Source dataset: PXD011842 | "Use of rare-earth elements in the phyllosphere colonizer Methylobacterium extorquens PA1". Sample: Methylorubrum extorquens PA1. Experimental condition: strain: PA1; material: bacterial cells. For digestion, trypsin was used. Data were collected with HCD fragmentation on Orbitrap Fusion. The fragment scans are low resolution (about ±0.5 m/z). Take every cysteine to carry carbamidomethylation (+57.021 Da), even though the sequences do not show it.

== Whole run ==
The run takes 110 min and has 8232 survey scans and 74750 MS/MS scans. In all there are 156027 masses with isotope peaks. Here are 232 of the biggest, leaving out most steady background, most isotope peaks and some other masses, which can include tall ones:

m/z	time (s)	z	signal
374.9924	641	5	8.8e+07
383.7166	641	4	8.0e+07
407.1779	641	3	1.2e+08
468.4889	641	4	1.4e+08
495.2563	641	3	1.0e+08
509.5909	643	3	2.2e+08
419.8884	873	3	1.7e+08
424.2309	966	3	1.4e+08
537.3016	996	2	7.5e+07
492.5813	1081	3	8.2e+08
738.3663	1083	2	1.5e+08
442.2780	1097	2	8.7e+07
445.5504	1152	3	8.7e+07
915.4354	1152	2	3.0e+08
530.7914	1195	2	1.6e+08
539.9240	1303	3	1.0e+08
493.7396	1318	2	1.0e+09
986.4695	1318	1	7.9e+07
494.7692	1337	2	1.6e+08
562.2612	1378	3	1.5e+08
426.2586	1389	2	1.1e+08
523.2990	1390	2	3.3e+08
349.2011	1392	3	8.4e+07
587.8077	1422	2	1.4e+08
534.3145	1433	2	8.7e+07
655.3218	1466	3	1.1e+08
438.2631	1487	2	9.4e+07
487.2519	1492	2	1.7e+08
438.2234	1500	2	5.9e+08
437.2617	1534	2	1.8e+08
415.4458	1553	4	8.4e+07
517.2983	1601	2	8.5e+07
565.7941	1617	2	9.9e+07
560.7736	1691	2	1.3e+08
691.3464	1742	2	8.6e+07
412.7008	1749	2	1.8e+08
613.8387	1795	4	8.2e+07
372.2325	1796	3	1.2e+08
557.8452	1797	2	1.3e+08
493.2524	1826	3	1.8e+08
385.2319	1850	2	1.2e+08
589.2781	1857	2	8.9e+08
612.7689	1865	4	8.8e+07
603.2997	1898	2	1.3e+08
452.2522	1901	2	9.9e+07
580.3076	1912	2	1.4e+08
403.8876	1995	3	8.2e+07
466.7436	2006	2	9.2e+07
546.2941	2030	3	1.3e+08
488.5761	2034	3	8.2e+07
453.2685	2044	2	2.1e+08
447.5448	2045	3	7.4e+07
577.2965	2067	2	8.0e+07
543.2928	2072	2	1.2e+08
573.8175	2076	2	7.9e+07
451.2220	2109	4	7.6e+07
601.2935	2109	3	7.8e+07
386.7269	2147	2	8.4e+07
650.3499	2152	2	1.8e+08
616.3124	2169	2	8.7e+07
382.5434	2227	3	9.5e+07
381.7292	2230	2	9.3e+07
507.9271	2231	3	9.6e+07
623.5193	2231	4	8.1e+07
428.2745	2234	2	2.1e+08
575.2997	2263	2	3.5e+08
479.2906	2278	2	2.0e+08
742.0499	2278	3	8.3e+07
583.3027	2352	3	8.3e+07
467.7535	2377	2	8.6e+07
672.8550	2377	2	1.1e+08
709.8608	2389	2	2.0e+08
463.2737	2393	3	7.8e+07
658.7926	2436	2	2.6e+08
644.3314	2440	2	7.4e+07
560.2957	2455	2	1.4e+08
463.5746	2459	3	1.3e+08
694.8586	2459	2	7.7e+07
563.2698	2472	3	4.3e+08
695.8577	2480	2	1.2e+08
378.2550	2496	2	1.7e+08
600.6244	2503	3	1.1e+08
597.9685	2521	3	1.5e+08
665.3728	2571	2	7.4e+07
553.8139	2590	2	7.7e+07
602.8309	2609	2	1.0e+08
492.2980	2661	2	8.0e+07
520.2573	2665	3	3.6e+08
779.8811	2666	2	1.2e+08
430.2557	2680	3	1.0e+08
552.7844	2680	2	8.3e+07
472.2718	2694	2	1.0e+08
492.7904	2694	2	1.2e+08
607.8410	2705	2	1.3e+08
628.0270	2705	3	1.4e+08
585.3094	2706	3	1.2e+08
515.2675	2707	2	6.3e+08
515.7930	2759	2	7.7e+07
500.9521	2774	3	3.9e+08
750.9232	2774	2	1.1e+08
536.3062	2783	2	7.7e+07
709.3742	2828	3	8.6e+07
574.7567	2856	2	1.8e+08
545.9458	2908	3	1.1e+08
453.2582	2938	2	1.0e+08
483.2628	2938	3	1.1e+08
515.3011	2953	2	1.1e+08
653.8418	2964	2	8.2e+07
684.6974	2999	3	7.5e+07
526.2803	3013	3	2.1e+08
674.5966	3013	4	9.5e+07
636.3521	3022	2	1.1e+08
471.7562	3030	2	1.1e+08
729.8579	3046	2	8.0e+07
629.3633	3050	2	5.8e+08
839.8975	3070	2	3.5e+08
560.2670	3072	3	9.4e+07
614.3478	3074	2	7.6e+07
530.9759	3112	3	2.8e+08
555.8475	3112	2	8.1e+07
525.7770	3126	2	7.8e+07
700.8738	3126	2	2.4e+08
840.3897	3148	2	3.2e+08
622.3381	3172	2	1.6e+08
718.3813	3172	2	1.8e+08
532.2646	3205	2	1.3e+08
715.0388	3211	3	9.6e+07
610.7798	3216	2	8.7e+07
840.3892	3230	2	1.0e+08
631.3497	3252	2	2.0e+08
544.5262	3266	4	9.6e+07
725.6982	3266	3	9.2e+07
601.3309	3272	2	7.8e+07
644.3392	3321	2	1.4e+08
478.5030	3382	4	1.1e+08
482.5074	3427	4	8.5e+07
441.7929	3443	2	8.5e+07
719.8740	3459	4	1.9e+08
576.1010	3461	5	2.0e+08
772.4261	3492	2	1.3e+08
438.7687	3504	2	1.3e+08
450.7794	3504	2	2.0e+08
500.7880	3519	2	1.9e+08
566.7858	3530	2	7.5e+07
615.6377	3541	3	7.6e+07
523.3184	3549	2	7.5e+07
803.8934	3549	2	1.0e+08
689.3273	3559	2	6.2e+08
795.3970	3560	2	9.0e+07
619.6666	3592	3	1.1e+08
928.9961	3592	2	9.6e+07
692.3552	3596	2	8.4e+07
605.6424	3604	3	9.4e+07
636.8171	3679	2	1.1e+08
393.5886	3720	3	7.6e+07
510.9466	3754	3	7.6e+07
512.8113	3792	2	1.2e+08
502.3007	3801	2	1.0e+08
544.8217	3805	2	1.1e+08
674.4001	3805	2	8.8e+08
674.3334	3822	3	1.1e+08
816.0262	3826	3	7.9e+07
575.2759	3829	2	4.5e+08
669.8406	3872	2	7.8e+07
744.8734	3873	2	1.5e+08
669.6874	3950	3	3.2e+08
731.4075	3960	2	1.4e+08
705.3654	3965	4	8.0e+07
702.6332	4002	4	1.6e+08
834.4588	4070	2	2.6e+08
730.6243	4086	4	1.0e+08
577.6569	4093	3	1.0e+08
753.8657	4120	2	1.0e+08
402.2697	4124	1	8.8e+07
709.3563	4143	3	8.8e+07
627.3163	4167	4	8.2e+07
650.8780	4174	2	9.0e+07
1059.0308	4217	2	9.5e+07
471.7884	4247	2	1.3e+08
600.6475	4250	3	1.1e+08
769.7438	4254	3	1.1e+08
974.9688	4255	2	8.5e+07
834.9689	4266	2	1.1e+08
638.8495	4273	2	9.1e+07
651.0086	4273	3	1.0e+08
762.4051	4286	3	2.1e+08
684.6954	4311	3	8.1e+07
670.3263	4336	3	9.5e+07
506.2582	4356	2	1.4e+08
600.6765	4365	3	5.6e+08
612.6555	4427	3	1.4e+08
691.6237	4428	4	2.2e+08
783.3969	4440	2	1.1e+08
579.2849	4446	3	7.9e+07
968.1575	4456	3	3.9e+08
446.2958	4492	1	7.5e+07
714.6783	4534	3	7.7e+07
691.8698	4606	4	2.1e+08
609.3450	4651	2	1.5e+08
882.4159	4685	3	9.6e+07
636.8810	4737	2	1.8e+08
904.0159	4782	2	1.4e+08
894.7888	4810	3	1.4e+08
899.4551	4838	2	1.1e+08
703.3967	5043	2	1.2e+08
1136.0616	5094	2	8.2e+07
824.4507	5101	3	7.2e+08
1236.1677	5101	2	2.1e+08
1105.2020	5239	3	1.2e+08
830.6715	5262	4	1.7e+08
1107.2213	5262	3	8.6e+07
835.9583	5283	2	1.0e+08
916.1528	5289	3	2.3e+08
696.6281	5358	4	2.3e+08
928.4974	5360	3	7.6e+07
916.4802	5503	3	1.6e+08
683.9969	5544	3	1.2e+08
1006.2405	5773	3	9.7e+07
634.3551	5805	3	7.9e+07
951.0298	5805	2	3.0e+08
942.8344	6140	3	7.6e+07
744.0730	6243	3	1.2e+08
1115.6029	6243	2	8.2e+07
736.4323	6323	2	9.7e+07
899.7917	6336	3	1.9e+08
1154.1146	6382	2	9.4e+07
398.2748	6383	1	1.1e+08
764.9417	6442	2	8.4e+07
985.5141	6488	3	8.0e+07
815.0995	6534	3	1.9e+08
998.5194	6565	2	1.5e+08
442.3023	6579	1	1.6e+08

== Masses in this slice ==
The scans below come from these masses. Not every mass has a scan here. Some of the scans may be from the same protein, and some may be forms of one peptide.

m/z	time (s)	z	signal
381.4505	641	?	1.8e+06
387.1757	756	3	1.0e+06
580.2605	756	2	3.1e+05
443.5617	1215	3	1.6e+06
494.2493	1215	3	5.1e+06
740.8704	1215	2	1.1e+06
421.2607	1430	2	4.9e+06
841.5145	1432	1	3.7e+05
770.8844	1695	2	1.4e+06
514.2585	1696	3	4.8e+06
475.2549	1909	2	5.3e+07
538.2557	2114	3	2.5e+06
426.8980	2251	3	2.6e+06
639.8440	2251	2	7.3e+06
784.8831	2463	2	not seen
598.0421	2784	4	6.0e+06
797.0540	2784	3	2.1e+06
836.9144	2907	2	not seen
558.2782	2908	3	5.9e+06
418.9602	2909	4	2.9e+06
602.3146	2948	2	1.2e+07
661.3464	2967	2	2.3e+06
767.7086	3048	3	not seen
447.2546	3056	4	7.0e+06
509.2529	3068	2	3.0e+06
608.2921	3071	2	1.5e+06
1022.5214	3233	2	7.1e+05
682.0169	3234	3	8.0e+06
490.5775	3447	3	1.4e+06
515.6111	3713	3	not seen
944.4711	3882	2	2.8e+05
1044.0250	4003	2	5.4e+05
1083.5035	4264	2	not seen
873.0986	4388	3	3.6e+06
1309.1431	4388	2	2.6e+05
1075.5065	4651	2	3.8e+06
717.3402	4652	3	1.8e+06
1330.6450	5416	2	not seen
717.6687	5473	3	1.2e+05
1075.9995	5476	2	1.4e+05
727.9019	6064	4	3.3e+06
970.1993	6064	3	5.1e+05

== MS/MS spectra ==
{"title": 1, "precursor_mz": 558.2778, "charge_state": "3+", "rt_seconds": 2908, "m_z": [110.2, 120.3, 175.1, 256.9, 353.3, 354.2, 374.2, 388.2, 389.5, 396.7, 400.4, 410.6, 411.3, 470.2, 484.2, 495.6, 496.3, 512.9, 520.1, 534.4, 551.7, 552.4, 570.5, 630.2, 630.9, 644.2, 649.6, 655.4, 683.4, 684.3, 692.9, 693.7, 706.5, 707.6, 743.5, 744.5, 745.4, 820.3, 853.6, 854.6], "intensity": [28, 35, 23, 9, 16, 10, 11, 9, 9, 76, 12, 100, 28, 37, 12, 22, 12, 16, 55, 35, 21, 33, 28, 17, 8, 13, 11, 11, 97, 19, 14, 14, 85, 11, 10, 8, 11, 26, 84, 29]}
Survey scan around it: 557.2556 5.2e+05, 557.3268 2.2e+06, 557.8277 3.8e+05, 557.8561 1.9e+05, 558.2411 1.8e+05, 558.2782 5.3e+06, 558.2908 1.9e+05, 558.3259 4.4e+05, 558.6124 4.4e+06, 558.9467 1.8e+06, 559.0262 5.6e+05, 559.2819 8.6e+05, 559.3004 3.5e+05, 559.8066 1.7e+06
Marked peaks:
  175.1 y1 +R
  534.4 y4 +FVI
  649.6 y5 +D
  706.5 y6 +G
  853.6 y7 +F
  495.6 y8^2 +H
  374.2 y9^3 +E
  520.1 y13^3
  400.4 b3 +DRQ
  683.4 b6 +PGE
  820.3 b7 +H
  410.6 b7^2
  484.2 b8^2 +F
  512.9 b9^2 +G
  570.5 b10^2 +D
  644.2 b11^2 +F
  655.4 a6
  552.4 p-H2O^3
  110.2 H immonium
  120.3 F immonium
  684.3 b6+i
  707.6 y6+i
  854.6 y7+i
First choice: DRQPGEHFGDFVIR [0.99]
From: Sulfite reductase [NADPH] hemoprotein beta-component (cysI, A9W4X6, Methylorubrum extorquens)

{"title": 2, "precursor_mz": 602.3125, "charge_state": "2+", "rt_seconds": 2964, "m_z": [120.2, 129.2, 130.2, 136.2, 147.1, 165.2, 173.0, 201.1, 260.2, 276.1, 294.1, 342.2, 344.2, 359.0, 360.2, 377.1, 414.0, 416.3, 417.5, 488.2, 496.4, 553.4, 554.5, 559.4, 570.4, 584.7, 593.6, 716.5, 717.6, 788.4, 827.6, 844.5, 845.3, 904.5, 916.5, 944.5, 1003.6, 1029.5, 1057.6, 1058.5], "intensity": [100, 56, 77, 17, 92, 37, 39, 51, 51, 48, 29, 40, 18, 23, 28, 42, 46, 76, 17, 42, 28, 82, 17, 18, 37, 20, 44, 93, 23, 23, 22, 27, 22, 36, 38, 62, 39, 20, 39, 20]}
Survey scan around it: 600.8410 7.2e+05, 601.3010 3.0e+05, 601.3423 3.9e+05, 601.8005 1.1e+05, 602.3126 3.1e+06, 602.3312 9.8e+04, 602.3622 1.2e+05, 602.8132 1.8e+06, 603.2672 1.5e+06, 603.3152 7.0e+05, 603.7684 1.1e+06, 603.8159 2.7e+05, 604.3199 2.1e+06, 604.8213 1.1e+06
Marked peaks:
  147.1 y1 +K
  260.2 y2 +I
  416.3 y4 +GV
  553.4 y5 +H
  716.5 y6 +Y
  359.0 y6^2
  844.5 y7 +Q
  496.4 y8^2 +F
  360.2 b3 +[-17.0265]-QTF
  488.2 b4 +Q
  788.4 b6 +YH
  944.5 b8 +GV
  1057.6 b9 +I
  129.2 y1-H2O
  342.2 b3-H2O
  593.6 p-H2O^2
  120.2 F immonium
  136.2 Y immonium
  417.5 y4+i
  554.5 y5+i
  717.6 y6+i
  1058.5 b9+i
First choice: [-17.0265]-QTFQYHGVIK [0.99]
From: Sulfite reductase [NADPH] hemoprotein beta-component (cysI, A9W4X6, Methylorubrum extorquens)

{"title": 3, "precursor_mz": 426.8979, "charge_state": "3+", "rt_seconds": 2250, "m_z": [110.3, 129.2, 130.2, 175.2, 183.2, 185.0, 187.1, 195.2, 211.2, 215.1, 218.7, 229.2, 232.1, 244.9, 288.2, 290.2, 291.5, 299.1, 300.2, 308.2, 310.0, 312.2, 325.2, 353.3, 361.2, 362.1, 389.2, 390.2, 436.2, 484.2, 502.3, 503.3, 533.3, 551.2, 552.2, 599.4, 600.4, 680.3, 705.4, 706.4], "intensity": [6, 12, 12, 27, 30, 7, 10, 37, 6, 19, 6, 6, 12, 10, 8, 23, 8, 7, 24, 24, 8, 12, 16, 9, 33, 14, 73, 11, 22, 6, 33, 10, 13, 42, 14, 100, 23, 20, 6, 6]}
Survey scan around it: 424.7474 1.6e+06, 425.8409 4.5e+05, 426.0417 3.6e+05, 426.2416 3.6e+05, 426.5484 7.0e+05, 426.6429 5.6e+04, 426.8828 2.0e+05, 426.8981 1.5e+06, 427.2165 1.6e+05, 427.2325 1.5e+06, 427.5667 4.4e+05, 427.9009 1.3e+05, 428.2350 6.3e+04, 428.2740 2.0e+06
Marked peaks:
  175.2 y1 +R
  288.2 y2 +I
  389.2 y3 +T
  502.3 y4 +I
  599.4 y5 +P
  300.2 y5^2
  308.2 b3 +HGL
  436.2 b4 +Q
  218.7 b4^2
  551.2 b5 +D
  680.3 b6 +E
  484.2 y4-H2O
  290.2 b3-H2O
  195.2 b2 or y3^2
  390.2 y3+i
  503.3 y4+i
  552.2 b5+i
  600.4 y5+i
First choice: HGLQDEPITIR [0.99]
From: Sulfite reductase [NADPH] hemoprotein beta-component (cysI, A9W4X6, Methylorubrum extorquens)

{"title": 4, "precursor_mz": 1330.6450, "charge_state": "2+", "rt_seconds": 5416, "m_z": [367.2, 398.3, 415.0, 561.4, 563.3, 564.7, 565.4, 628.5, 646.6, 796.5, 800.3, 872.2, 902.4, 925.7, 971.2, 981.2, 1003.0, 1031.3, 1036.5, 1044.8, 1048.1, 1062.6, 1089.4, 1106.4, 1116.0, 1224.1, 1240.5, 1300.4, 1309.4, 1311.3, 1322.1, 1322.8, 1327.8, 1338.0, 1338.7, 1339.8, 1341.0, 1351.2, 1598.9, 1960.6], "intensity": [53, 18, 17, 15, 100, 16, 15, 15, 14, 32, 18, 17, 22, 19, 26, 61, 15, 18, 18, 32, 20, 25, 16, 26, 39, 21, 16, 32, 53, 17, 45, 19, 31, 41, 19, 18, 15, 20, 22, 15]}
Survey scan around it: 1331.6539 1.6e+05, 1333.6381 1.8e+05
Marked peaks: none made
First choice: unassigned

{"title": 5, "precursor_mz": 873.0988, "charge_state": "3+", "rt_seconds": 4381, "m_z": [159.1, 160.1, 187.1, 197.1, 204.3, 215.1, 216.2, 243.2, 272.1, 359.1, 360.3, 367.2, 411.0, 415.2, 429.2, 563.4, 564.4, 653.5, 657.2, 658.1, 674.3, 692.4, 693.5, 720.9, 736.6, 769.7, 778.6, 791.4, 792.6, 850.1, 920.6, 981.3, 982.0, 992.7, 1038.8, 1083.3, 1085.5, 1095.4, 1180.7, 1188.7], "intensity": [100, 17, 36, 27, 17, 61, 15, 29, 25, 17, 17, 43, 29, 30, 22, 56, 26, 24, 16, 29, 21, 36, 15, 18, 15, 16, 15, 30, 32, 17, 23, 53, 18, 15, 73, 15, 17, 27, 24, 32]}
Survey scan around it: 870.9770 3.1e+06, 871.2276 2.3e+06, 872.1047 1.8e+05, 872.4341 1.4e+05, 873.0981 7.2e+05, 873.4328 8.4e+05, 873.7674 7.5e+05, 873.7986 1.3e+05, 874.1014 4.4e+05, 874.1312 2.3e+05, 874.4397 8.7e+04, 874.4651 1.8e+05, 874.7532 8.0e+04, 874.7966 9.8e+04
Marked peaks:
  204.3 y2 +GK
  367.2 y3 +Y
  563.4 y5 +PV
  692.4 y6 +E
  791.4 y7 +V
  920.6 y8 +E
  981.3 y19^2
  1038.8 y20^2 +D
  1095.4 y21^2 +L
  792.6 y22^3 +W
  243.2 b2 +EI
  429.2 b3 +W
  720.9 b13^2
  778.6 b14^2 +D
  1180.7 b10-NH3
  215.1 a2
  674.3 y6-H2O or y13-NH3^2
  159.1 W immonium
  564.4 y5+i
  693.5 y6+i
First choice: EIWLDGERVVGGEDAAEVEPVYGK [0.99]
From: Sulfite reductase [NADPH] hemoprotein beta-component (cysI, A9W4X6, Methylorubrum extorquens)

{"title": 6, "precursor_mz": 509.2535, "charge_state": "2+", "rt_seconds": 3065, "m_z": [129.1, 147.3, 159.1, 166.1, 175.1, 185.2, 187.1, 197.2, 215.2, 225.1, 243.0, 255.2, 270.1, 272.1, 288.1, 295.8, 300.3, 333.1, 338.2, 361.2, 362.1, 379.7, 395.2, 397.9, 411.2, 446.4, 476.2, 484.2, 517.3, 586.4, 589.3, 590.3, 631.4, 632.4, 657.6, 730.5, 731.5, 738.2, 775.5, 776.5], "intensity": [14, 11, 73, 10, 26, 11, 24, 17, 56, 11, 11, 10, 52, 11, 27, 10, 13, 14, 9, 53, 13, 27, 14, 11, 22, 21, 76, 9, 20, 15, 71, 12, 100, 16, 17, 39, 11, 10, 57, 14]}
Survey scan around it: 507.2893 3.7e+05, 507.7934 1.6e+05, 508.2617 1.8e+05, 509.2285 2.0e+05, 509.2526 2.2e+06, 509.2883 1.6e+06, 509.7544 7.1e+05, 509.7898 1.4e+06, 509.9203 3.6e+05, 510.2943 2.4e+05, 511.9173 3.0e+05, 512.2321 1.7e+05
Marked peaks:
  175.1 y1 +R
  361.2 y3 +GE
  476.2 y4 +D
  589.3 y5 +L
  775.5 y6 +W
  243.0 b2 +EI
  225.1 b2-H2O
  411.2 b3-H2O
  215.2 a2
  159.1 W immonium
  362.1 y3+i
  590.3 y5+i
  776.5 y6+i
First choice: EIWLDGER [0.99]
From: Sulfite reductase [NADPH] hemoprotein beta-component (cysI, A9W4X6, Methylorubrum extorquens)

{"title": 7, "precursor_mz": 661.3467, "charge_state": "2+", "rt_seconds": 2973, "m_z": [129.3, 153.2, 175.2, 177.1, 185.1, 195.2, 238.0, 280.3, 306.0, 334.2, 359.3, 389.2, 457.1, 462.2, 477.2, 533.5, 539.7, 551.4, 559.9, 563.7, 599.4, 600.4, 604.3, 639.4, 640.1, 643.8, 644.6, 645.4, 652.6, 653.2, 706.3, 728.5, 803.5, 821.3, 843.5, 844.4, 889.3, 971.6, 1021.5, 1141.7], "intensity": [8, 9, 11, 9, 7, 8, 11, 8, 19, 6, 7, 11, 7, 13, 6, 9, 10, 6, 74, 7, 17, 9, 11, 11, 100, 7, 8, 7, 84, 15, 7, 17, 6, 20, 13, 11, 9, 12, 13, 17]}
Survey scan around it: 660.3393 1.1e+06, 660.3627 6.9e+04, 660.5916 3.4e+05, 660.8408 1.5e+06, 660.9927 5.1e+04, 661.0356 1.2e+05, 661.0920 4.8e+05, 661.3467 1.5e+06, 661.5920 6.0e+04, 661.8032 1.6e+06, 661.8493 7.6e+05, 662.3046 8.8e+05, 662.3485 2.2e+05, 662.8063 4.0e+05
Compared with scan 3, this peptide measures about 43.01 Da heavier. The peaks in common include that scan's y1, y3 and y5.
Marked peaks:
  175.2 y1 +R
  389.2 y3 +TI
  599.4 y5 +PI
  728.5 y6 +E
  843.5 y7 +D
  971.6 y8 +Q
  1141.7 y10 +GL
  238.0 b2 +[+43.0058]-HG
  477.2 y8-H2O^2
  334.2 b3-NH3
  462.2 b4-NH3
  706.3 b6-NH3
  803.5 b7-NH3
  153.2 a1
  652.6 p-H2O^2
  653.2 p-NH3^2
First choice: [+43.0058]-HGLQDEPITIR [0.85]; something unlisted [0.15]
From: Sulfite reductase [NADPH] hemoprotein beta-component (cysI, A9W4X6, Methylorubrum extorquens)

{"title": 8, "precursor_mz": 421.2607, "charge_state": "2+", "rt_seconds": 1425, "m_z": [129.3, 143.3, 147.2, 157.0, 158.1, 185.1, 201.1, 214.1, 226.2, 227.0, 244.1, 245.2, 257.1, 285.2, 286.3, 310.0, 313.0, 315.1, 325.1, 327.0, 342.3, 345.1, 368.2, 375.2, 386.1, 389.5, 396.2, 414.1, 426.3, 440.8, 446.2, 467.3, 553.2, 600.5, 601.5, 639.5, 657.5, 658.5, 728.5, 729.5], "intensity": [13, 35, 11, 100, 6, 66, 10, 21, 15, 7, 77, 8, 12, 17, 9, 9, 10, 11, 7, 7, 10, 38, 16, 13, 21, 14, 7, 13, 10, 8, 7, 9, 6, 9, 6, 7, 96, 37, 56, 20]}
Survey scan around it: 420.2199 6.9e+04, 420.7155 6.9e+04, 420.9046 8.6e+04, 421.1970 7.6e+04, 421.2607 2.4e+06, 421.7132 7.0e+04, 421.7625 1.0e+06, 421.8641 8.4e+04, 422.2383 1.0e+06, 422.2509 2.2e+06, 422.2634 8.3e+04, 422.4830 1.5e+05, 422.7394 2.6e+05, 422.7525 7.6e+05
Marked peaks:
  147.2 y1 +K
  244.1 y2 +P
  345.1 y3 +T
  600.5 y6 +GVV
  657.5 y7 +G
  728.5 y8 +A
  185.1 b2 +IA
  226.2 y2-H2O
  327.0 y3-H2O
  426.3 y4-H2O
  639.5 y7-H2O
  157.0 a2
  214.1 a3
  658.5 y7+i
  729.5 y8+i
First choice: IAGGVVTPK [0.99]
From: Sulfite reductase [NADPH] hemoprotein beta-component (cysI, A9W4X6, Methylorubrum extorquens)

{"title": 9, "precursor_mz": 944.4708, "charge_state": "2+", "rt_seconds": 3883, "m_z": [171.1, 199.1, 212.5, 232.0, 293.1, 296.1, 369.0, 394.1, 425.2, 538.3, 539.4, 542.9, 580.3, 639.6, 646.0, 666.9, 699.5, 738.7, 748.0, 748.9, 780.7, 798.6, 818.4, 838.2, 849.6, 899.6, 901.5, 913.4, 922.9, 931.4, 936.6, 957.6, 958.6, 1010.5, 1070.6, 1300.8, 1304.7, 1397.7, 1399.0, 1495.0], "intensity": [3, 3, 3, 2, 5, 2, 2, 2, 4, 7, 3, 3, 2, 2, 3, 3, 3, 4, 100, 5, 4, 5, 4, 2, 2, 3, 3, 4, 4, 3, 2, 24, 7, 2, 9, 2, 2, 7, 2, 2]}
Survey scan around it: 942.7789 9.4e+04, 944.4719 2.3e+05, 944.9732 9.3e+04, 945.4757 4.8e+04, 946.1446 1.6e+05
Marked peaks:
  957.6 y9
  1070.6 y10 +L
  1397.7 y13 +PTE
  699.5 y13^2
  748.0 y14^2 +P
  798.6 y15^2 +T
  293.1 b2 +YE
  394.1 b3 +T
  818.4 b7
  931.4 b8 +L
  913.4 b8-H2O
  1010.5 b9-H2O
  958.6 y9+i
First choice: YETPPTELPITEAEAAR [0.90]
From: Sulfite reductase [NADPH] hemoprotein beta-component (cysI, A9W4X6, Methylorubrum extorquens)

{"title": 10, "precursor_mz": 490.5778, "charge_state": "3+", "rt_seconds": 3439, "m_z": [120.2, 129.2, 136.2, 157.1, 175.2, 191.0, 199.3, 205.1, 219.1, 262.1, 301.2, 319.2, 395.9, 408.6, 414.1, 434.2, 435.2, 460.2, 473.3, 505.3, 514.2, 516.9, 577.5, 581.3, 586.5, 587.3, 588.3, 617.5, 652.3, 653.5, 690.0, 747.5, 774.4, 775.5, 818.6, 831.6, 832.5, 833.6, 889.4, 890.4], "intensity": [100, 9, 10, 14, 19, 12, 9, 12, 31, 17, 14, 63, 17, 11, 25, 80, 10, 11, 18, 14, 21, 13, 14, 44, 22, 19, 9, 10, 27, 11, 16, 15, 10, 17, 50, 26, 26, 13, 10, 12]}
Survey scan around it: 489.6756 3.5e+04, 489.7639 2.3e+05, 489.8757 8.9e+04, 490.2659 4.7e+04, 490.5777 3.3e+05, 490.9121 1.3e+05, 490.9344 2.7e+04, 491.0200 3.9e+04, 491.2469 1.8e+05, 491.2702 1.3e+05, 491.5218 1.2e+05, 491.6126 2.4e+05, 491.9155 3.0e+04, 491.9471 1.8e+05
Marked peaks:
  175.2 y1 +R
  262.1 y2 +S
  319.2 y3 +G
  434.2 y4 +D
  581.3 y5 +F
  652.3 y6 +A
  301.2 b2 +YH
  414.1 b3 +L
  747.5 b6 +YLG
  818.6 b7 +A
  889.4 b8 +A
  157.1 y1-H2O
  120.2 F immonium
  435.2 y4+i
  653.5 y6+i
First choice: YHLYLGAAFDGSR [0.99]
From: Sulfite reductase [NADPH] hemoprotein beta-component (cysI, A9W4X6, Methylorubrum extorquens)

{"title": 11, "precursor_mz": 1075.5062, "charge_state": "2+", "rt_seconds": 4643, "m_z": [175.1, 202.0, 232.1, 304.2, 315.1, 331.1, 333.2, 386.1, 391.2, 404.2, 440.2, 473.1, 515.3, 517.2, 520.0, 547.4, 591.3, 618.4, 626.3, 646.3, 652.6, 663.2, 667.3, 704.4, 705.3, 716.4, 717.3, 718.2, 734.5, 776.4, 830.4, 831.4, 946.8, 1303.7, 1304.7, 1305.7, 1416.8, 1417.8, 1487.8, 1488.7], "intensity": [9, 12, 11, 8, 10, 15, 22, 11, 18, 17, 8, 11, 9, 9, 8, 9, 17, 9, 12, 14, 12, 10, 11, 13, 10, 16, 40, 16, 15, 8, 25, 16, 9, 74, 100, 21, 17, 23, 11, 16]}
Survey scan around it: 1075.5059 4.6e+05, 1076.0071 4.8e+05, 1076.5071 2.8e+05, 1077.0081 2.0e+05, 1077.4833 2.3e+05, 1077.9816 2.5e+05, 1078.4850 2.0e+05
Marked peaks:
  175.1 y1 +R
  304.2 y2 +E
  391.2 y3 +S
  591.3 y5 +AE
  704.4 y6 +L
  1303.7 y12
  652.6 y12^2
  1416.8 y13 +L
  1487.8 y14 +A
  202.0 b2 +NS
  333.2 b3 +M
  404.2 b4 +A
  663.2 b6 +CV
  734.5 b7 +A
  315.1 b3-H2O
  386.1 b4-H2O
  646.3 b6-NH3
  716.4 b7-H2O
  717.3 b7-NH3
  830.4 b8-NH3
  718.2 b7-NH3+i
  831.4 b8-NH3+i
First choice: NSMACVALPTCGLALAESER [0.99]
From: Sulfite reductase [NADPH] hemoprotein beta-component (cysI, A9W4X6, Methylorubrum extorquens)

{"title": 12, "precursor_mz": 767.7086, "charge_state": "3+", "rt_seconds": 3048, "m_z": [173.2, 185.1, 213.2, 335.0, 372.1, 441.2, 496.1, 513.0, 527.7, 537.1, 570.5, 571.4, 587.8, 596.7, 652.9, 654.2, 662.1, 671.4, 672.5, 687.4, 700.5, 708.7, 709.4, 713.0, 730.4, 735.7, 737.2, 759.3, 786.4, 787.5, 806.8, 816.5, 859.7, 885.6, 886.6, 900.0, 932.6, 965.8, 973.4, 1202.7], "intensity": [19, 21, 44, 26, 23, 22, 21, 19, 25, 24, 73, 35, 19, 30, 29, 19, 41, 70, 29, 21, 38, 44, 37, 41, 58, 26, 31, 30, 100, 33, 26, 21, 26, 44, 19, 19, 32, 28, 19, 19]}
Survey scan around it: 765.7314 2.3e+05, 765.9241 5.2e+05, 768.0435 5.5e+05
Marked peaks: none made
First choice: no confident match

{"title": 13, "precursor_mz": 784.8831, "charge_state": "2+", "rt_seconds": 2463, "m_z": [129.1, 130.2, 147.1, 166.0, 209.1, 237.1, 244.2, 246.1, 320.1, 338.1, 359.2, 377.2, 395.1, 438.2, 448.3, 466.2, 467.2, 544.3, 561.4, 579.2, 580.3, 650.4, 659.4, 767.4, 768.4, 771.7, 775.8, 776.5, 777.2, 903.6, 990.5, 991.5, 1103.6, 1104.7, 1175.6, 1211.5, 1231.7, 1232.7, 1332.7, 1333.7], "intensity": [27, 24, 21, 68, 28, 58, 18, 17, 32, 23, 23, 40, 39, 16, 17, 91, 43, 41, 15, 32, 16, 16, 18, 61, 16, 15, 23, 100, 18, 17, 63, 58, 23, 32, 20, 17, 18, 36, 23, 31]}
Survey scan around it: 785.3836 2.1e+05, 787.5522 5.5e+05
Marked peaks:
  147.1 y1 +K
  246.1 y2 +V
  359.2 y3 +L
  544.3 y5 +GQ
  659.4 y6 +D
  903.6 y8 +ED
  990.5 y9 +S
  1103.6 y10 +I
  1231.7 y12 +GA
  1332.7 y13 +T
  166.0 b1 +[+27.9949]-H
  237.1 b2 +A
  338.1 b3 +T
  395.1 b4 +G
  466.2 b5 +A
  579.2 b6 +I
  129.1 y1-H2O
  320.1 b3-H2O
  377.2 b4-H2O
  448.3 b5-H2O
  561.4 b6-H2O
  209.1 a2
  438.2 a5
  775.8 p-H2O^2
  580.3 b6+i
First choice: [+27.9949]-HATGAISEDDGQLVK [0.90]
From: Sulfite reductase [NADPH] hemoprotein beta-component (cysI, A9W4X6, Methylorubrum extorquens)

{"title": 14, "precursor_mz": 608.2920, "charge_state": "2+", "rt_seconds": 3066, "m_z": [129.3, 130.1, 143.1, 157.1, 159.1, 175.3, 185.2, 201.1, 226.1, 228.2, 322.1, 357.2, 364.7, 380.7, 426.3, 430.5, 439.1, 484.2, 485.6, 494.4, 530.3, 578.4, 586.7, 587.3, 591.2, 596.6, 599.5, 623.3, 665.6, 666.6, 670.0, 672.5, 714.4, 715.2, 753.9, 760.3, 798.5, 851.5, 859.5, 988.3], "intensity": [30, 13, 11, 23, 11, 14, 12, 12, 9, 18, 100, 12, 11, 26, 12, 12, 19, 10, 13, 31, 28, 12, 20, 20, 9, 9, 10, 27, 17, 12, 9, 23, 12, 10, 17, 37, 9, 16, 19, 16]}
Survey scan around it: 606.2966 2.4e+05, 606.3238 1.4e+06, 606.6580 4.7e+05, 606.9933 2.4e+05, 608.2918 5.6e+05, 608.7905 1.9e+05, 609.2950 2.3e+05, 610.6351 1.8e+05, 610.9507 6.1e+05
Marked peaks:
  175.3 y1 +R
  322.1 y2 +F
  494.4 y4 +GD
  623.3 y5 +E
  760.3 y6 +H
  380.7 y6^2
  859.5 y7 +V
  430.5 y7^2
  988.3 y8 +E
  530.3 y9^2 +A
  157.1 b1 +[+43.0058]-I
  228.2 b2 +A
  357.2 b3 +E
  129.3 a1
  599.5 p-H2O^2
First choice: [+43.0058]-IAEVHEGDFR [0.90]
From: Sulfite reductase [NADPH] hemoprotein beta-component (cysI, A9W4X6, Methylorubrum extorquens)

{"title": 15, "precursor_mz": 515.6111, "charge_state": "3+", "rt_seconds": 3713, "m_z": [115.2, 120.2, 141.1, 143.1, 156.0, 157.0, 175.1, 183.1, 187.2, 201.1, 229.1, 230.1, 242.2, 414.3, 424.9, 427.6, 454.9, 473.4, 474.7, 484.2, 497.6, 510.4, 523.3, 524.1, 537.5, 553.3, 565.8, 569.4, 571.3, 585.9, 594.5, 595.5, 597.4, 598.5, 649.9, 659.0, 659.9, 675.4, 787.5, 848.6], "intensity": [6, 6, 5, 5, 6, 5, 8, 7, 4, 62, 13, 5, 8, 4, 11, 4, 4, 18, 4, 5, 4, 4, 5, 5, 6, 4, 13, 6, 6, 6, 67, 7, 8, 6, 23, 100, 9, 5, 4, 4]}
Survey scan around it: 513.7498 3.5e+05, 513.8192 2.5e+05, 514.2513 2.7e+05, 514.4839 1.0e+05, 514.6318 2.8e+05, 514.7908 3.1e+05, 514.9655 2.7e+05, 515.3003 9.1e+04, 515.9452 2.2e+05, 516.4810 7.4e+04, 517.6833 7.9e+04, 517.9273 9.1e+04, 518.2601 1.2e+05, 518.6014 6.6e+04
Marked peaks:
  175.1 y1 +R
  848.6 y7
  424.9 y7^2
  537.5 y9^2 +PQ
  565.8 y10^2 +G
  594.5 y11^2 +G
  659.0 y12^2 +E
  229.1 b2 +DI
  569.4 b6
  571.3 y5-NH3
  649.9 y12-H2O^2
  201.1 a2
  120.2 F immonium
First choice: DIEGGPQFLSGLRR [0.99]
From: Sulfite reductase [NADPH] hemoprotein beta-component (cysI, A9W4X6, Methylorubrum extorquens)

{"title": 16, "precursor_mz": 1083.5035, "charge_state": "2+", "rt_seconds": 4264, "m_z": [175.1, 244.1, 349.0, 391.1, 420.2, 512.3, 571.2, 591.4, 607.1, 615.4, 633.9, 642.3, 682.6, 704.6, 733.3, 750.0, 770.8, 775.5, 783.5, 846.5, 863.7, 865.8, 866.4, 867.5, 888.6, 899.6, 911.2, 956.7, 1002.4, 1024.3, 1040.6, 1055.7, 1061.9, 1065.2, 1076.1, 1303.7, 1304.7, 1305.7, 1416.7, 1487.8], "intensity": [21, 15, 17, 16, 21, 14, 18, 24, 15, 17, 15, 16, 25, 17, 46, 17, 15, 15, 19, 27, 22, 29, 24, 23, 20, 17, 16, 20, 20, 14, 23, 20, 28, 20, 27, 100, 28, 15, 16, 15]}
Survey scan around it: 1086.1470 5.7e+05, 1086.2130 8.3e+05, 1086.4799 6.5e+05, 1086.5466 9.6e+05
Against scan 11, this peptide measures about 15.99 Da heavier. Recurring here: that scan's y1, y3, y5, y6, y12, y13 and y14. Shifted by that mass: that scan's b3 to 349.0, b4 to 420.2.
Marked peaks:
  175.1 y1 +R
  391.1 y3 +SE
  591.4 y5 +AE
  704.6 y6 +L
  775.5 y7 +A
  888.6 y8 +L
  1303.7 y12
  1416.7 y13 +L
  1487.8 y14 +A
  349.0 b3 +NSM[+15.9949]
  420.2 b4 +A
  863.7 b8
  733.3 b7-NH3
  846.5 b8-NH3
  1304.7 y12+i
First choice: NSM[+15.9949]ACVALPTCGLALAESER [0.99]
From: Sulfite reductase [NADPH] hemoprotein beta-component (cysI, A9W4X6, Methylorubrum extorquens)

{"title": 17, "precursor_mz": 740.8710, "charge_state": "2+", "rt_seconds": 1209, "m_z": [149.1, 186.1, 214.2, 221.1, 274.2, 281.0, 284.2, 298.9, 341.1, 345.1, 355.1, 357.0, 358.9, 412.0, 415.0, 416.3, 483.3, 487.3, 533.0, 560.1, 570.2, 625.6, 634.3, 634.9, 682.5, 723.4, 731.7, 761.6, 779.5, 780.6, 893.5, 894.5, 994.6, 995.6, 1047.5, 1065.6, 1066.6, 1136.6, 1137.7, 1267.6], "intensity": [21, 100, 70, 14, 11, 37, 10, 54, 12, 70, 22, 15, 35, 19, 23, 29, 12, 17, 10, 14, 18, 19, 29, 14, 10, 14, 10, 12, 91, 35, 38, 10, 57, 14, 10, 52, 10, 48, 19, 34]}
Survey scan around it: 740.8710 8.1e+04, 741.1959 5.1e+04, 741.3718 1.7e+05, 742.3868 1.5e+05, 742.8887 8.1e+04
Marked peaks:
  284.2 y2 +HK
  355.1 y3 +A
  412.0 y4 +G
  483.3 y5 +A
  682.5 y7 +AQ
  779.5 y8 +P
  893.5 y9 +N
  994.6 y10 +T
  1065.6 y11 +A
  1136.6 y12 +A
  1267.6 y13 +M
  634.3 y13^2
  214.2 b2 +NV
  345.1 b3 +M
  416.3 b4 +A
  487.3 b5 +A
  1047.5 y11-H2O
  625.6 y13-H2O^2
  570.2 b6-H2O
  186.1 a2
  731.7 p-H2O^2
  780.6 y8+i
  894.5 y9+i
  995.6 y10+i
  1066.6 y11+i
  1137.7 y12+i
First choice: NVMAATNPAQAGAHK [0.99]
From: Sulfite reductase [NADPH] hemoprotein beta-component (cysI, A9W4X6, Methylorubrum extorquens)

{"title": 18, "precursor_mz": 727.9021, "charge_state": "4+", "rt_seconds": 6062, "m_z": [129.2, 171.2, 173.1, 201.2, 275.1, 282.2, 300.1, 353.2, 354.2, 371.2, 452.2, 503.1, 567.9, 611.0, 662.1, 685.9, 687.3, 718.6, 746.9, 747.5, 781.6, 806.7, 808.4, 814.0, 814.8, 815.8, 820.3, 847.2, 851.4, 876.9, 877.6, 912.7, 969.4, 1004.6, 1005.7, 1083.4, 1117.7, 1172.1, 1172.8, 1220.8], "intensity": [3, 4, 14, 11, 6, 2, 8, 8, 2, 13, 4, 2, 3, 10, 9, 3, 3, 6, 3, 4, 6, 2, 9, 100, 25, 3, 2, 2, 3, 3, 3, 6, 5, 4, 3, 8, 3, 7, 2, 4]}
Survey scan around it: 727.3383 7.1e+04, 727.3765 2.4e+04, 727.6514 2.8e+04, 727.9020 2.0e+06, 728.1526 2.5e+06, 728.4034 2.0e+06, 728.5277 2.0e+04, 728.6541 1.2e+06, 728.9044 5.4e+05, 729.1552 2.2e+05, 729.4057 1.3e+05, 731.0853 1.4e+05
Marked peaks:
  275.1 y2 +KK
  687.3 y6
  1004.6 y9 +GFI
  1117.7 y10 +L
  567.9 y15^3
  781.6 y21^3
  814.0 y22^3 +P
  201.2 b2 +TV
  300.1 b3 +V
  371.2 b4 +A
  282.2 b3-H2O
  353.2 b4-H2O
  452.2 b5-H2O
  173.1 a2
  354.2 b4-H2O+i
  1005.7 y9+i
First choice: TVVAVPPSNEVDIFAHDLGFIAILDKK [0.90]
From: Sulfite reductase [NADPH] hemoprotein beta-component (cysI, A9W4X6, Methylorubrum extorquens)

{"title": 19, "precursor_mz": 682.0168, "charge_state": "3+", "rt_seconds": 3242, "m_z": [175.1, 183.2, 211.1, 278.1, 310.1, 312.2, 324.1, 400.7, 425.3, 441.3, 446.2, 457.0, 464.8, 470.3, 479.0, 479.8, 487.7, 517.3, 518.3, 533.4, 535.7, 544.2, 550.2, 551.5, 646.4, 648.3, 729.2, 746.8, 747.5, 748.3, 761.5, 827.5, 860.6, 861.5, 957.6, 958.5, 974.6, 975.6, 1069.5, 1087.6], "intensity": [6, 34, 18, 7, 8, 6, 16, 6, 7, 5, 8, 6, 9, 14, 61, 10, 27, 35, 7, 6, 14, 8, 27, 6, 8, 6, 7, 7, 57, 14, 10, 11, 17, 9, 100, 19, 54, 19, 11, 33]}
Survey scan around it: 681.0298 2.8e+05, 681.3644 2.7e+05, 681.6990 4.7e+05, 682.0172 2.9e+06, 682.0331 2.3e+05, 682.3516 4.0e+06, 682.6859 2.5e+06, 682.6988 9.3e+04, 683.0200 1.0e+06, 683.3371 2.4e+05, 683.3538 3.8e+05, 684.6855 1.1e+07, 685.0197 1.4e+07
Against scan 9, this peptide measures about 156.10 Da heavier. The peaks in common include scan 9's y9. Moved by the same mass: scan 9's b7 to 974.6 (b8 here), b8 to 1087.6 (b9 here).
Marked peaks:
  175.1 y1 +R
  446.2 y4 +EAA
  517.3 y5 +A
  646.4 y6 +E
  747.5 y7 +T
  860.6 y8 +I
  957.6 y9 +P
  974.6 b8
  487.7 b8^2
  1087.6 b9 +L
  544.2 b9^2
  470.3 y9-H2O^2
  533.4 b4-NH3
  827.5 b7-H2O
  1069.5 b9-H2O
  324.1 b5^2 or y6^2
  479.0 y9^2 or b8-H2O^2
  535.7 y10^2 or b9-H2O^2
  518.3 y5+i
  861.5 y8+i
  958.5 y9+i
  975.6 b8+i
First choice: RYETPPTELPITEAEAAR [0.99]
From: Sulfite reductase [NADPH] hemoprotein beta-component (cysI, A9W4X6, Methylorubrum extorquens)

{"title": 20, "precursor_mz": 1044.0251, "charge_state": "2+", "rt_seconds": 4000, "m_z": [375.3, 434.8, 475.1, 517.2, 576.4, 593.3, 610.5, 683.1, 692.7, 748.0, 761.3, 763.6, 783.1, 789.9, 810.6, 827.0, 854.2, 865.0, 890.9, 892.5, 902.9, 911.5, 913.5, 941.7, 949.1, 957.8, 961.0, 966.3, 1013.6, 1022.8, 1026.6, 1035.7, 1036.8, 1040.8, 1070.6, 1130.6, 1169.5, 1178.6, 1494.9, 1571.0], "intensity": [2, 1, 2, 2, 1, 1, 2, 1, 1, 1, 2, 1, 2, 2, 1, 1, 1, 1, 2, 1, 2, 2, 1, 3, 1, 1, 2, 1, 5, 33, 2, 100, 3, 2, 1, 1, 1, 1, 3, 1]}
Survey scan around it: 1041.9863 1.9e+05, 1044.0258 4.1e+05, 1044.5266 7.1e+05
Marked peaks:
  517.2 y5
  1494.9 y14
First choice: [+43.0058]-RYETPPTELPITEAEAAR [0.35]; something unlisted [0.65]
From: Sulfite reductase [NADPH] hemoprotein beta-component (cysI, A9W4X6, Methylorubrum extorquens), if the peptide is right

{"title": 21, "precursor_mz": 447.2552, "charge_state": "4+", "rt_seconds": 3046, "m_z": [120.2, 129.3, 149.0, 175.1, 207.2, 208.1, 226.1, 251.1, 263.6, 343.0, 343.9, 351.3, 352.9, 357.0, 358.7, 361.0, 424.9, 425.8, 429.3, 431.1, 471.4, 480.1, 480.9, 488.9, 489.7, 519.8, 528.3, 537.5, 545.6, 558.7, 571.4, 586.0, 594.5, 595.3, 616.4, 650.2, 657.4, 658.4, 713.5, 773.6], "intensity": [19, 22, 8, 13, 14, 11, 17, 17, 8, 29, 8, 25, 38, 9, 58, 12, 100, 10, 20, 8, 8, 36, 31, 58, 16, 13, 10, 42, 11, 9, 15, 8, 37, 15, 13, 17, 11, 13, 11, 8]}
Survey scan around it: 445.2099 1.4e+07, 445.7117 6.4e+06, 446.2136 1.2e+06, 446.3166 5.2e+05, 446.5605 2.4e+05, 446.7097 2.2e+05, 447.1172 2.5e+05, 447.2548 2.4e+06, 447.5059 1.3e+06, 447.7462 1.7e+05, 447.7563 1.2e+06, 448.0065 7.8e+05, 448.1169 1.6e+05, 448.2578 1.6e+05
Relative to scan 15, the neutral mass is about 241.18 Da heavier. Recurring here: that scan's y1, y7^2, y9^2 and y11^2.
Marked peaks:
  175.1 y1 +R
  251.1 y4^2 +GLR
  351.3 y6^2 +LS
  424.9 y7^2 +F
  488.9 y8^2 +Q
  537.5 y9^2 +P
  358.7 y9^3
  594.5 y11^2 +GG
  713.5 b7
  357.0 b3 or b7^2
  571.4 y5-NH3 or a5
  120.2 F immonium
First choice: IKDIEGGPQFLSGLRR [0.99]
From: Sulfite reductase [NADPH] hemoprotein beta-component (cysI, A9W4X6, Methylorubrum extorquens)

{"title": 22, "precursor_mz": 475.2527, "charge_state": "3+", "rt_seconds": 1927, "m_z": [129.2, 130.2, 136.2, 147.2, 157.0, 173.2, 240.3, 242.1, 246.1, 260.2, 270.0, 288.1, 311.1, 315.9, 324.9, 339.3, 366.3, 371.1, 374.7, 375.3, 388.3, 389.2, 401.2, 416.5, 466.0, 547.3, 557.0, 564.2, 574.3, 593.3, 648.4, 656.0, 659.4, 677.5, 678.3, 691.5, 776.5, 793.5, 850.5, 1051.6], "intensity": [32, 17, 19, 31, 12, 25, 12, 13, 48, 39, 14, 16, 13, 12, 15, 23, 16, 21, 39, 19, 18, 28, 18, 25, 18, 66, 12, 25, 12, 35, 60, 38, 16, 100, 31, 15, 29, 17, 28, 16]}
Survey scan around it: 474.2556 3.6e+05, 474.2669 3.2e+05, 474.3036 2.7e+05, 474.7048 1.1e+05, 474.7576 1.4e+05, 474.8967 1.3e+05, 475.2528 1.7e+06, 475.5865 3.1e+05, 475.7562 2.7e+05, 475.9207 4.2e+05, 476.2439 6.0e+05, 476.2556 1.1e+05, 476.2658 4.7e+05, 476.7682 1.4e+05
Marked peaks:
  147.2 y1 +K
  260.2 y2 +I
  389.2 y3 +E
  547.3 y5 +AS
  648.4 y6 +T
  324.9 y6^2
  374.7 y7^2 +V
  656.0 y11^2
  677.5 b5
  339.3 b5^2
  776.5 b6 +V
  129.2 y1-H2O
  315.9 y6-H2O^2
  659.4 b5-H2O
  466.0 b8-H2O^2
  136.2 Y immonium
  678.3 b5+i
First choice: LYREDVTASEIK [0.99]
From: Sulfite reductase [NADPH] hemoprotein beta-component (cysI, A9W4X6, Methylorubrum extorquens)

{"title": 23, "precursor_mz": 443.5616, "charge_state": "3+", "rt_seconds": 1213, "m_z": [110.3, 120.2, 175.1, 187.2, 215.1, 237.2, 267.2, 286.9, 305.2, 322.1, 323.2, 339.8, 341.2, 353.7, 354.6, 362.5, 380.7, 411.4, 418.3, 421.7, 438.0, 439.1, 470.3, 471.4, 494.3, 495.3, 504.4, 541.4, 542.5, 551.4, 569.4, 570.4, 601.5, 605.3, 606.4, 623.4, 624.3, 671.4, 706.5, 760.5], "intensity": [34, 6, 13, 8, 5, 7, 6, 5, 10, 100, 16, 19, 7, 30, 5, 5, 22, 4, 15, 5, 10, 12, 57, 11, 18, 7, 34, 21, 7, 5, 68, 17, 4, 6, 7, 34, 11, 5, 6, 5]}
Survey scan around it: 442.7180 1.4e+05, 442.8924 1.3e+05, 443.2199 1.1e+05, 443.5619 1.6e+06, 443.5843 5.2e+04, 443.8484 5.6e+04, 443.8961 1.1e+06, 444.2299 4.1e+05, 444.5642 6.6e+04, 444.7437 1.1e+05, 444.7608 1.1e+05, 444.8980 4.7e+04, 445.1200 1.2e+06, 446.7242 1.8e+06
Relative to scan 14, this peptide measures about 113.09 Da heavier. Shared peaks include scan 14's y1, y2, y4, y5, y6 and y6^2. Moved by the same mass: that scan's b2 to 341.2 (b3 here), b3 to 470.3 (b4 here).
Marked peaks:
  175.1 y1 +R
  322.1 y2 +F
  494.3 y4 +GD
  623.4 y5 +E
  760.5 y6 +H
  380.7 y6^2
  341.2 b3 +RIA
  470.3 b4 +E
  569.4 b5 +V
  706.5 b6 +H
  353.7 b6^2
  418.3 b7^2 +E
  504.4 b9^2 +GD
  305.2 y2-NH3
  605.3 y5-H2O
  551.4 b5-H2O
  541.4 a5
  110.3 H immonium
  120.2 F immonium
  471.4 b4+i
  495.3 y4+i
  570.4 b5+i
  624.3 y5+i
First choice: RIAEVHEGDFR [0.99]
From: Sulfite reductase [NADPH] hemoprotein beta-component (cysI, A9W4X6, Methylorubrum extorquens)

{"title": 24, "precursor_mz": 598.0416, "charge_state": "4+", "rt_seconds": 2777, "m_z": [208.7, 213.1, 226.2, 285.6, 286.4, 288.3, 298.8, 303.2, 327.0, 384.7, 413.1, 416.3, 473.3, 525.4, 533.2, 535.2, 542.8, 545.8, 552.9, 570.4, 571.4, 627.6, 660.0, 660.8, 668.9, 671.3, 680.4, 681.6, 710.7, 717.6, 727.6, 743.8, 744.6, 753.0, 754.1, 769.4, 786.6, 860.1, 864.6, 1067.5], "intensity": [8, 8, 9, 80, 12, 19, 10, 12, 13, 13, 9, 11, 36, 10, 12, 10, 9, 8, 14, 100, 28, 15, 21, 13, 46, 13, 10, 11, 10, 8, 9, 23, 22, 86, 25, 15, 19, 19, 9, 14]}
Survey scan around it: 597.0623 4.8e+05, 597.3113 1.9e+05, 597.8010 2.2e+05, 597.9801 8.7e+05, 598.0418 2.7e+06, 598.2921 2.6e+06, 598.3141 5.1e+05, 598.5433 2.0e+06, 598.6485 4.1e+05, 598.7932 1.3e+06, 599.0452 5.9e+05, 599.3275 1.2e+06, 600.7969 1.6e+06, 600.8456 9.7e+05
Marked peaks:
  303.2 y3 +GAR
  416.3 y4 +I
  208.7 y4^2
  473.3 y5 +G
  570.4 y6 +P
  285.6 y6^2
  671.3 y7 +T
  786.6 y8 +D
  1067.5 b9
  668.9 b12^2 +PDG
  717.6 b13^2 +P
  753.0 b14^2 +A
  860.1 b16^2 +VD
  769.4 y8-NH3
  660.0 b12-H2O^2
  743.8 b14-H2O^2
  571.4 y6+i
First choice: MDDHKPIETPDGPAVDTPGIGAR [0.99]
From: Sulfite reductase [NADPH] hemoprotein beta-component (cysI, A9W4X6, Methylorubrum extorquens)

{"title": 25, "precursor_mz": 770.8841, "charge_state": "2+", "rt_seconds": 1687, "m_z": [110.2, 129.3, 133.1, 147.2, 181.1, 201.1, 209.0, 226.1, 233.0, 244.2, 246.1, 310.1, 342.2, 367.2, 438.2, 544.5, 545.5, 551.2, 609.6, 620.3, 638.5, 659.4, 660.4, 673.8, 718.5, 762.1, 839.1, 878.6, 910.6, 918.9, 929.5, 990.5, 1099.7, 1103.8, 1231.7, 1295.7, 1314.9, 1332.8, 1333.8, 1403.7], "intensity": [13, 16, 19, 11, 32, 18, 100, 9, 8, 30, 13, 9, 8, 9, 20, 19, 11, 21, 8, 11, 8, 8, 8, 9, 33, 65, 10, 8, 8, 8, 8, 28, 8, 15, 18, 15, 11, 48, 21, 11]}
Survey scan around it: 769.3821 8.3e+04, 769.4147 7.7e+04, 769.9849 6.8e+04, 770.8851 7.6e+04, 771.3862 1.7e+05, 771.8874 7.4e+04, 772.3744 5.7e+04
Relative to scan 13, the neutral mass is about 28.00 Da lighter. The peaks in common include scan 13's y1, y2, y5, y6, y9, y10, y12 and y13. Moved by the same mass: that scan's b2 to 209.0, b3 to 310.1, b4 to 367.2, b5 to 438.2, b6 to 551.2.
Marked peaks:
  147.2 y1 +K
  246.1 y2 +V
  544.5 y5 +GQL
  659.4 y6 +D
  990.5 y9 +SED
  1103.8 y10 +I
  1231.7 y12 +GA
  1332.8 y13 +T
  1403.7 y14 +A
  209.0 b2 +HA
  310.1 b3 +T
  367.2 b4 +G
  438.2 b5 +A
  551.2 b6 +I
  638.5 b7 +S
  1295.7 b13
  129.3 y1-H2O
  342.2 y3-NH3
  1314.9 y13-H2O
  620.3 b7-H2O
  181.1 a2
  762.1 p-H2O^2
  1333.8 y13+i
First choice: HATGAISEDDGQLVK [0.99]
From: Sulfite reductase [NADPH] hemoprotein beta-component (cysI, A9W4X6, Methylorubrum extorquens)

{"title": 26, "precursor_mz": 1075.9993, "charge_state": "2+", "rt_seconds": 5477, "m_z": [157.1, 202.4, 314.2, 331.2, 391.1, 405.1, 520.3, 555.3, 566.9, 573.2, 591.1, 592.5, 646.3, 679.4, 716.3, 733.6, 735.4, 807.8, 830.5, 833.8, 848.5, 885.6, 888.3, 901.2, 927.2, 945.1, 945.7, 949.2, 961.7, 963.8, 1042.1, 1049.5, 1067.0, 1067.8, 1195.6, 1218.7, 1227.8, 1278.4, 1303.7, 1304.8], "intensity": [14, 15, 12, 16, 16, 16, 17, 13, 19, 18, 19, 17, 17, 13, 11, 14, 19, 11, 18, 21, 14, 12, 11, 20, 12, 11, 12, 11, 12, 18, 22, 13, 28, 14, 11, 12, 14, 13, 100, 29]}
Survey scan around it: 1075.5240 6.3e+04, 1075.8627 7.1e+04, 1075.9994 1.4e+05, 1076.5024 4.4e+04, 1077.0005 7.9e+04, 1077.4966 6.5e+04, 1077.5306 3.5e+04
Relative to scan 11, the neutral mass is about 0.99 Da heavier. Recurring here: scan 11's y3, y5 and y12.
Marked peaks:
  391.1 y3 +SER
  520.3 y4 +E
  591.1 y5 +A
  888.3 y8 +LAL
  945.7 y9 +G
  1303.7 y12 +PTC
  405.1 b4
  735.4 b7 +CVA
  848.5 b8 +L
  157.1 y1-H2O
  573.2 y5-H2O
  646.3 b6-H2O
  830.5 b8-H2O
  1067.0 p-H2O^2
  1304.8 y12+i
First choice: N[+0.9840]SMACVALPTCGLALAESER [0.85]; something unlisted [0.15]
From: Sulfite reductase [NADPH] hemoprotein beta-component (cysI, A9W4X6, Methylorubrum extorquens)

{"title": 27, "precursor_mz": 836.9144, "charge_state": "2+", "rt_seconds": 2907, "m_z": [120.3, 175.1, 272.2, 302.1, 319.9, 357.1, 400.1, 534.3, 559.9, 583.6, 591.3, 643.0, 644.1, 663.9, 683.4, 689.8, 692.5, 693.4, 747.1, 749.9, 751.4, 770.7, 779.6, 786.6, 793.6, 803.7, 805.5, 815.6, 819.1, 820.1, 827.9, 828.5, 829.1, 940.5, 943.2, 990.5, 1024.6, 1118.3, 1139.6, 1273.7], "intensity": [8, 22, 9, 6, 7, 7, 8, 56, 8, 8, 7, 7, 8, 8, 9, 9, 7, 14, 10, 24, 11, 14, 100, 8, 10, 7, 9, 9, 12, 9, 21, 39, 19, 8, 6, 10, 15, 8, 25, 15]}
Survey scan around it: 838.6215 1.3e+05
Same neutral mass as scan 1, at another charge and at about the same time. Recurring here: that scan's b3, b6, b11^2, y1 and y4.
Marked peaks:
  175.1 y1 +R
  534.3 y4 +FVI
  990.5 y8
  1273.7 y11 +PGE
  779.6 y13^2 +RQ
  272.2 b2 +DR
  400.1 b3 +Q
  683.4 b6 +PGE
  1024.6 b9 +HFG
  1139.6 b10 +D
  644.1 b11^2 +F
  693.4 b12^2 +V
  749.9 b13^2 +I
  692.5 y12-H2O^2
  770.7 y13-H2O^2
  827.9 p-H2O^2
  120.3 F immonium
First choice: DRQPGEHFGDFVIR [0.99]
From: Sulfite reductase [NADPH] hemoprotein beta-component (cysI, A9W4X6, Methylorubrum extorquens)

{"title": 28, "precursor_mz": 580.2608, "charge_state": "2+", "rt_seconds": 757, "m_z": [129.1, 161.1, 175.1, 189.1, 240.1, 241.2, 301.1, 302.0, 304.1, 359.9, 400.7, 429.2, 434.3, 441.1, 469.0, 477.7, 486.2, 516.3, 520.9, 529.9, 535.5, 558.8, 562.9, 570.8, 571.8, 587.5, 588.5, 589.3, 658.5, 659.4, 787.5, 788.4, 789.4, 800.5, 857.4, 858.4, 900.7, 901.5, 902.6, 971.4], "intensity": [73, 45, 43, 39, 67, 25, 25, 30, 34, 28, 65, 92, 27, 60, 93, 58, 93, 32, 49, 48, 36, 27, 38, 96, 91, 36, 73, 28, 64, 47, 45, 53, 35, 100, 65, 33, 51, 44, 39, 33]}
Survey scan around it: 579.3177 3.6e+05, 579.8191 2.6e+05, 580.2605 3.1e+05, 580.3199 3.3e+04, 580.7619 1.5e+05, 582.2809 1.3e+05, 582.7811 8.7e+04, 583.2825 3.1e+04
Marked peaks:
  175.1 y1 +R
  304.1 y2 +E
  441.1 y3 +H
  588.5 y4 +F
  800.5 y6 +PD
  400.7 y6^2
  857.4 y7 +G
  971.4 y8 +N
  486.2 y8^2
  529.9 y9^2 +S
  189.1 b2 +TS
  359.9 b4 +NG
  161.1 a2
  589.3 y4+i
  858.4 y7+i
First choice: TSNGPDFHER [0.99]
From: Sulfite reductase [NADPH] hemoprotein beta-component (cysI, A9W4X6, Methylorubrum extorquens)

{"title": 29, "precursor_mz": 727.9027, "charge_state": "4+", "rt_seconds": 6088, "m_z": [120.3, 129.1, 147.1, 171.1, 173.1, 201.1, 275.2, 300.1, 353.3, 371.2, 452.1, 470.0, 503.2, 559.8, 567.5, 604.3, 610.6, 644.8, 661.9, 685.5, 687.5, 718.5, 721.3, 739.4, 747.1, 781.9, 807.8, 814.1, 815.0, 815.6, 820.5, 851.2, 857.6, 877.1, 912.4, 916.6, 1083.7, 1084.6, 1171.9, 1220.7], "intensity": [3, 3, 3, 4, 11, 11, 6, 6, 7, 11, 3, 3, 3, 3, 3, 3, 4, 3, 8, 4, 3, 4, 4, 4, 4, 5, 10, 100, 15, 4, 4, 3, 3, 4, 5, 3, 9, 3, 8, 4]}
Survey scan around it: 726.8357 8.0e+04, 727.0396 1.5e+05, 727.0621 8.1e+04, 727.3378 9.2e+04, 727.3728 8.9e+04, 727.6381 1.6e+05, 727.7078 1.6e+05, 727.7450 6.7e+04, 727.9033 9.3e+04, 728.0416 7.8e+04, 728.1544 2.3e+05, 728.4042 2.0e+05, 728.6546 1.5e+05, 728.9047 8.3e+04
Same precursor as scan 18 and at about the same time. Shared peaks include scan 18's b2, b3, b4, y2, y6 and y22^3.
Marked peaks:
  147.1 y1 +K
  275.2 y2 +K
  503.2 y4 +LD
  687.5 y6 +AI
  685.5 y12^2
  851.2 y15^2 +IFA
  1171.9 y21^2
  814.1 y22^3 +P
  201.1 b2 +TV
  300.1 b3 +V
  371.2 b4 +A
  129.1 y1-H2O
  807.8 y22-H2O^3
  353.3 b4-H2O
  173.1 a2
First choice: TVVAVPPSNEVDIFAHDLGFIAILDKK [0.99]
From: Sulfite reductase [NADPH] hemoprotein beta-component (cysI, A9W4X6, Methylorubrum extorquens)

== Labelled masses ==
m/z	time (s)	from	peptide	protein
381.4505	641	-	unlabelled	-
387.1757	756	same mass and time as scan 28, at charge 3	TSNGPDFHER	cysI
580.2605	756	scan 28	TSNGPDFHER	cysI
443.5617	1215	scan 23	RIAEVHEGDFR	cysI
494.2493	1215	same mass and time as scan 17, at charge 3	NVMAATNPAQAGAHK	cysI
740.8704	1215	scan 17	NVMAATNPAQAGAHK	cysI
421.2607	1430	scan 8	IAGGVVTPK	cysI
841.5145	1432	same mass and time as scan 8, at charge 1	IAGGVVTPK	cysI
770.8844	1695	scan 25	HATGAISEDDGQLVK	cysI
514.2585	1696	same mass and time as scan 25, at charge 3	HATGAISEDDGQLVK	cysI
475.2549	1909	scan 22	LYREDVTASEIK	cysI
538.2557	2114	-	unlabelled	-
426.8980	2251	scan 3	HGLQDEPITIR	cysI
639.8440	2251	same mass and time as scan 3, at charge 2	HGLQDEPITIR	cysI
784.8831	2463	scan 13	[+27.9949]-HATGAISEDDGQLVK	cysI
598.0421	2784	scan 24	MDDHKPIETPDGPAVDTPGIGAR	cysI
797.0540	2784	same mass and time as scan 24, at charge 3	MDDHKPIETPDGPAVDTPGIGAR	cysI
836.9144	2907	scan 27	DRQPGEHFGDFVIR	cysI
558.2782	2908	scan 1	DRQPGEHFGDFVIR	cysI
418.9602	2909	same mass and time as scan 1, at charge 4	DRQPGEHFGDFVIR	cysI
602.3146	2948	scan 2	[-17.0265]-QTFQYHGVIK	cysI
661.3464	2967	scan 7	[+43.0058]-HGLQDEPITIR	cysI
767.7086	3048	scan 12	unlabelled	-
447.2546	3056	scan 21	IKDIEGGPQFLSGLRR	cysI
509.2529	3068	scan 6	EIWLDGER	cysI
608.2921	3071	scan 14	[+43.0058]-IAEVHEGDFR	cysI
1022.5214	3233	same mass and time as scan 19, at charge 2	RYETPPTELPITEAEAAR	cysI
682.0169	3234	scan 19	RYETPPTELPITEAEAAR	cysI
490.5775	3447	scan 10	YHLYLGAAFDGSR	cysI
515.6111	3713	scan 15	DIEGGPQFLSGLRR	cysI
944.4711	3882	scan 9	YETPPTELPITEAEAAR	cysI
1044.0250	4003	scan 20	[+43.0058]-RYETPPTELPITEAEAAR (only a guess)	cysI, if the peptide is right
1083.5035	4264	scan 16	NSM[+15.9949]ACVALPTCGLALAESER	cysI
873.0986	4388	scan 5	EIWLDGERVVGGEDAAEVEPVYGK	cysI
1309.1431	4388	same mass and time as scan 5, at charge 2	EIWLDGERVVGGEDAAEVEPVYGK	cysI
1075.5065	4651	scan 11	NSMACVALPTCGLALAESER	cysI
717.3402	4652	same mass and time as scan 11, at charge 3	NSMACVALPTCGLALAESER	cysI
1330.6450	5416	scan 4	unlabelled	-
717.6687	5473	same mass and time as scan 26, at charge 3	N[+0.9840]SMACVALPTCGLALAESER	cysI
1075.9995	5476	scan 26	N[+0.9840]SMACVALPTCGLALAESER	cysI
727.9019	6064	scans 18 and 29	TVVAVPPSNEVDIFAHDLGFIAILDKK	cysI
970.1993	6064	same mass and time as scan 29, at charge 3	TVVAVPPSNEVDIFAHDLGFIAILDKK	cysI

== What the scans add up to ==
- Scans 1, 2, 3, 5, 6, 7, 8, 9, 10, 11, 13, 14, 15, 16, 17, 18, 19, 21, 22, 23, 24, 25, 26, 27, 28 and 29: 20 peptides of Sulfite reductase [NADPH] hemoprotein beta-component (cysI, A9W4X6, Methylorubrum extorquens). These scans cover residues 1-41, 69-83, 116-124, 147-156, 183-197, 219-242, 251-277, 401-426, 465-484, 500-510, 536-548, 552-563, 576-589 and 596-605 of its 612 residues. Scan 20 may belong here too.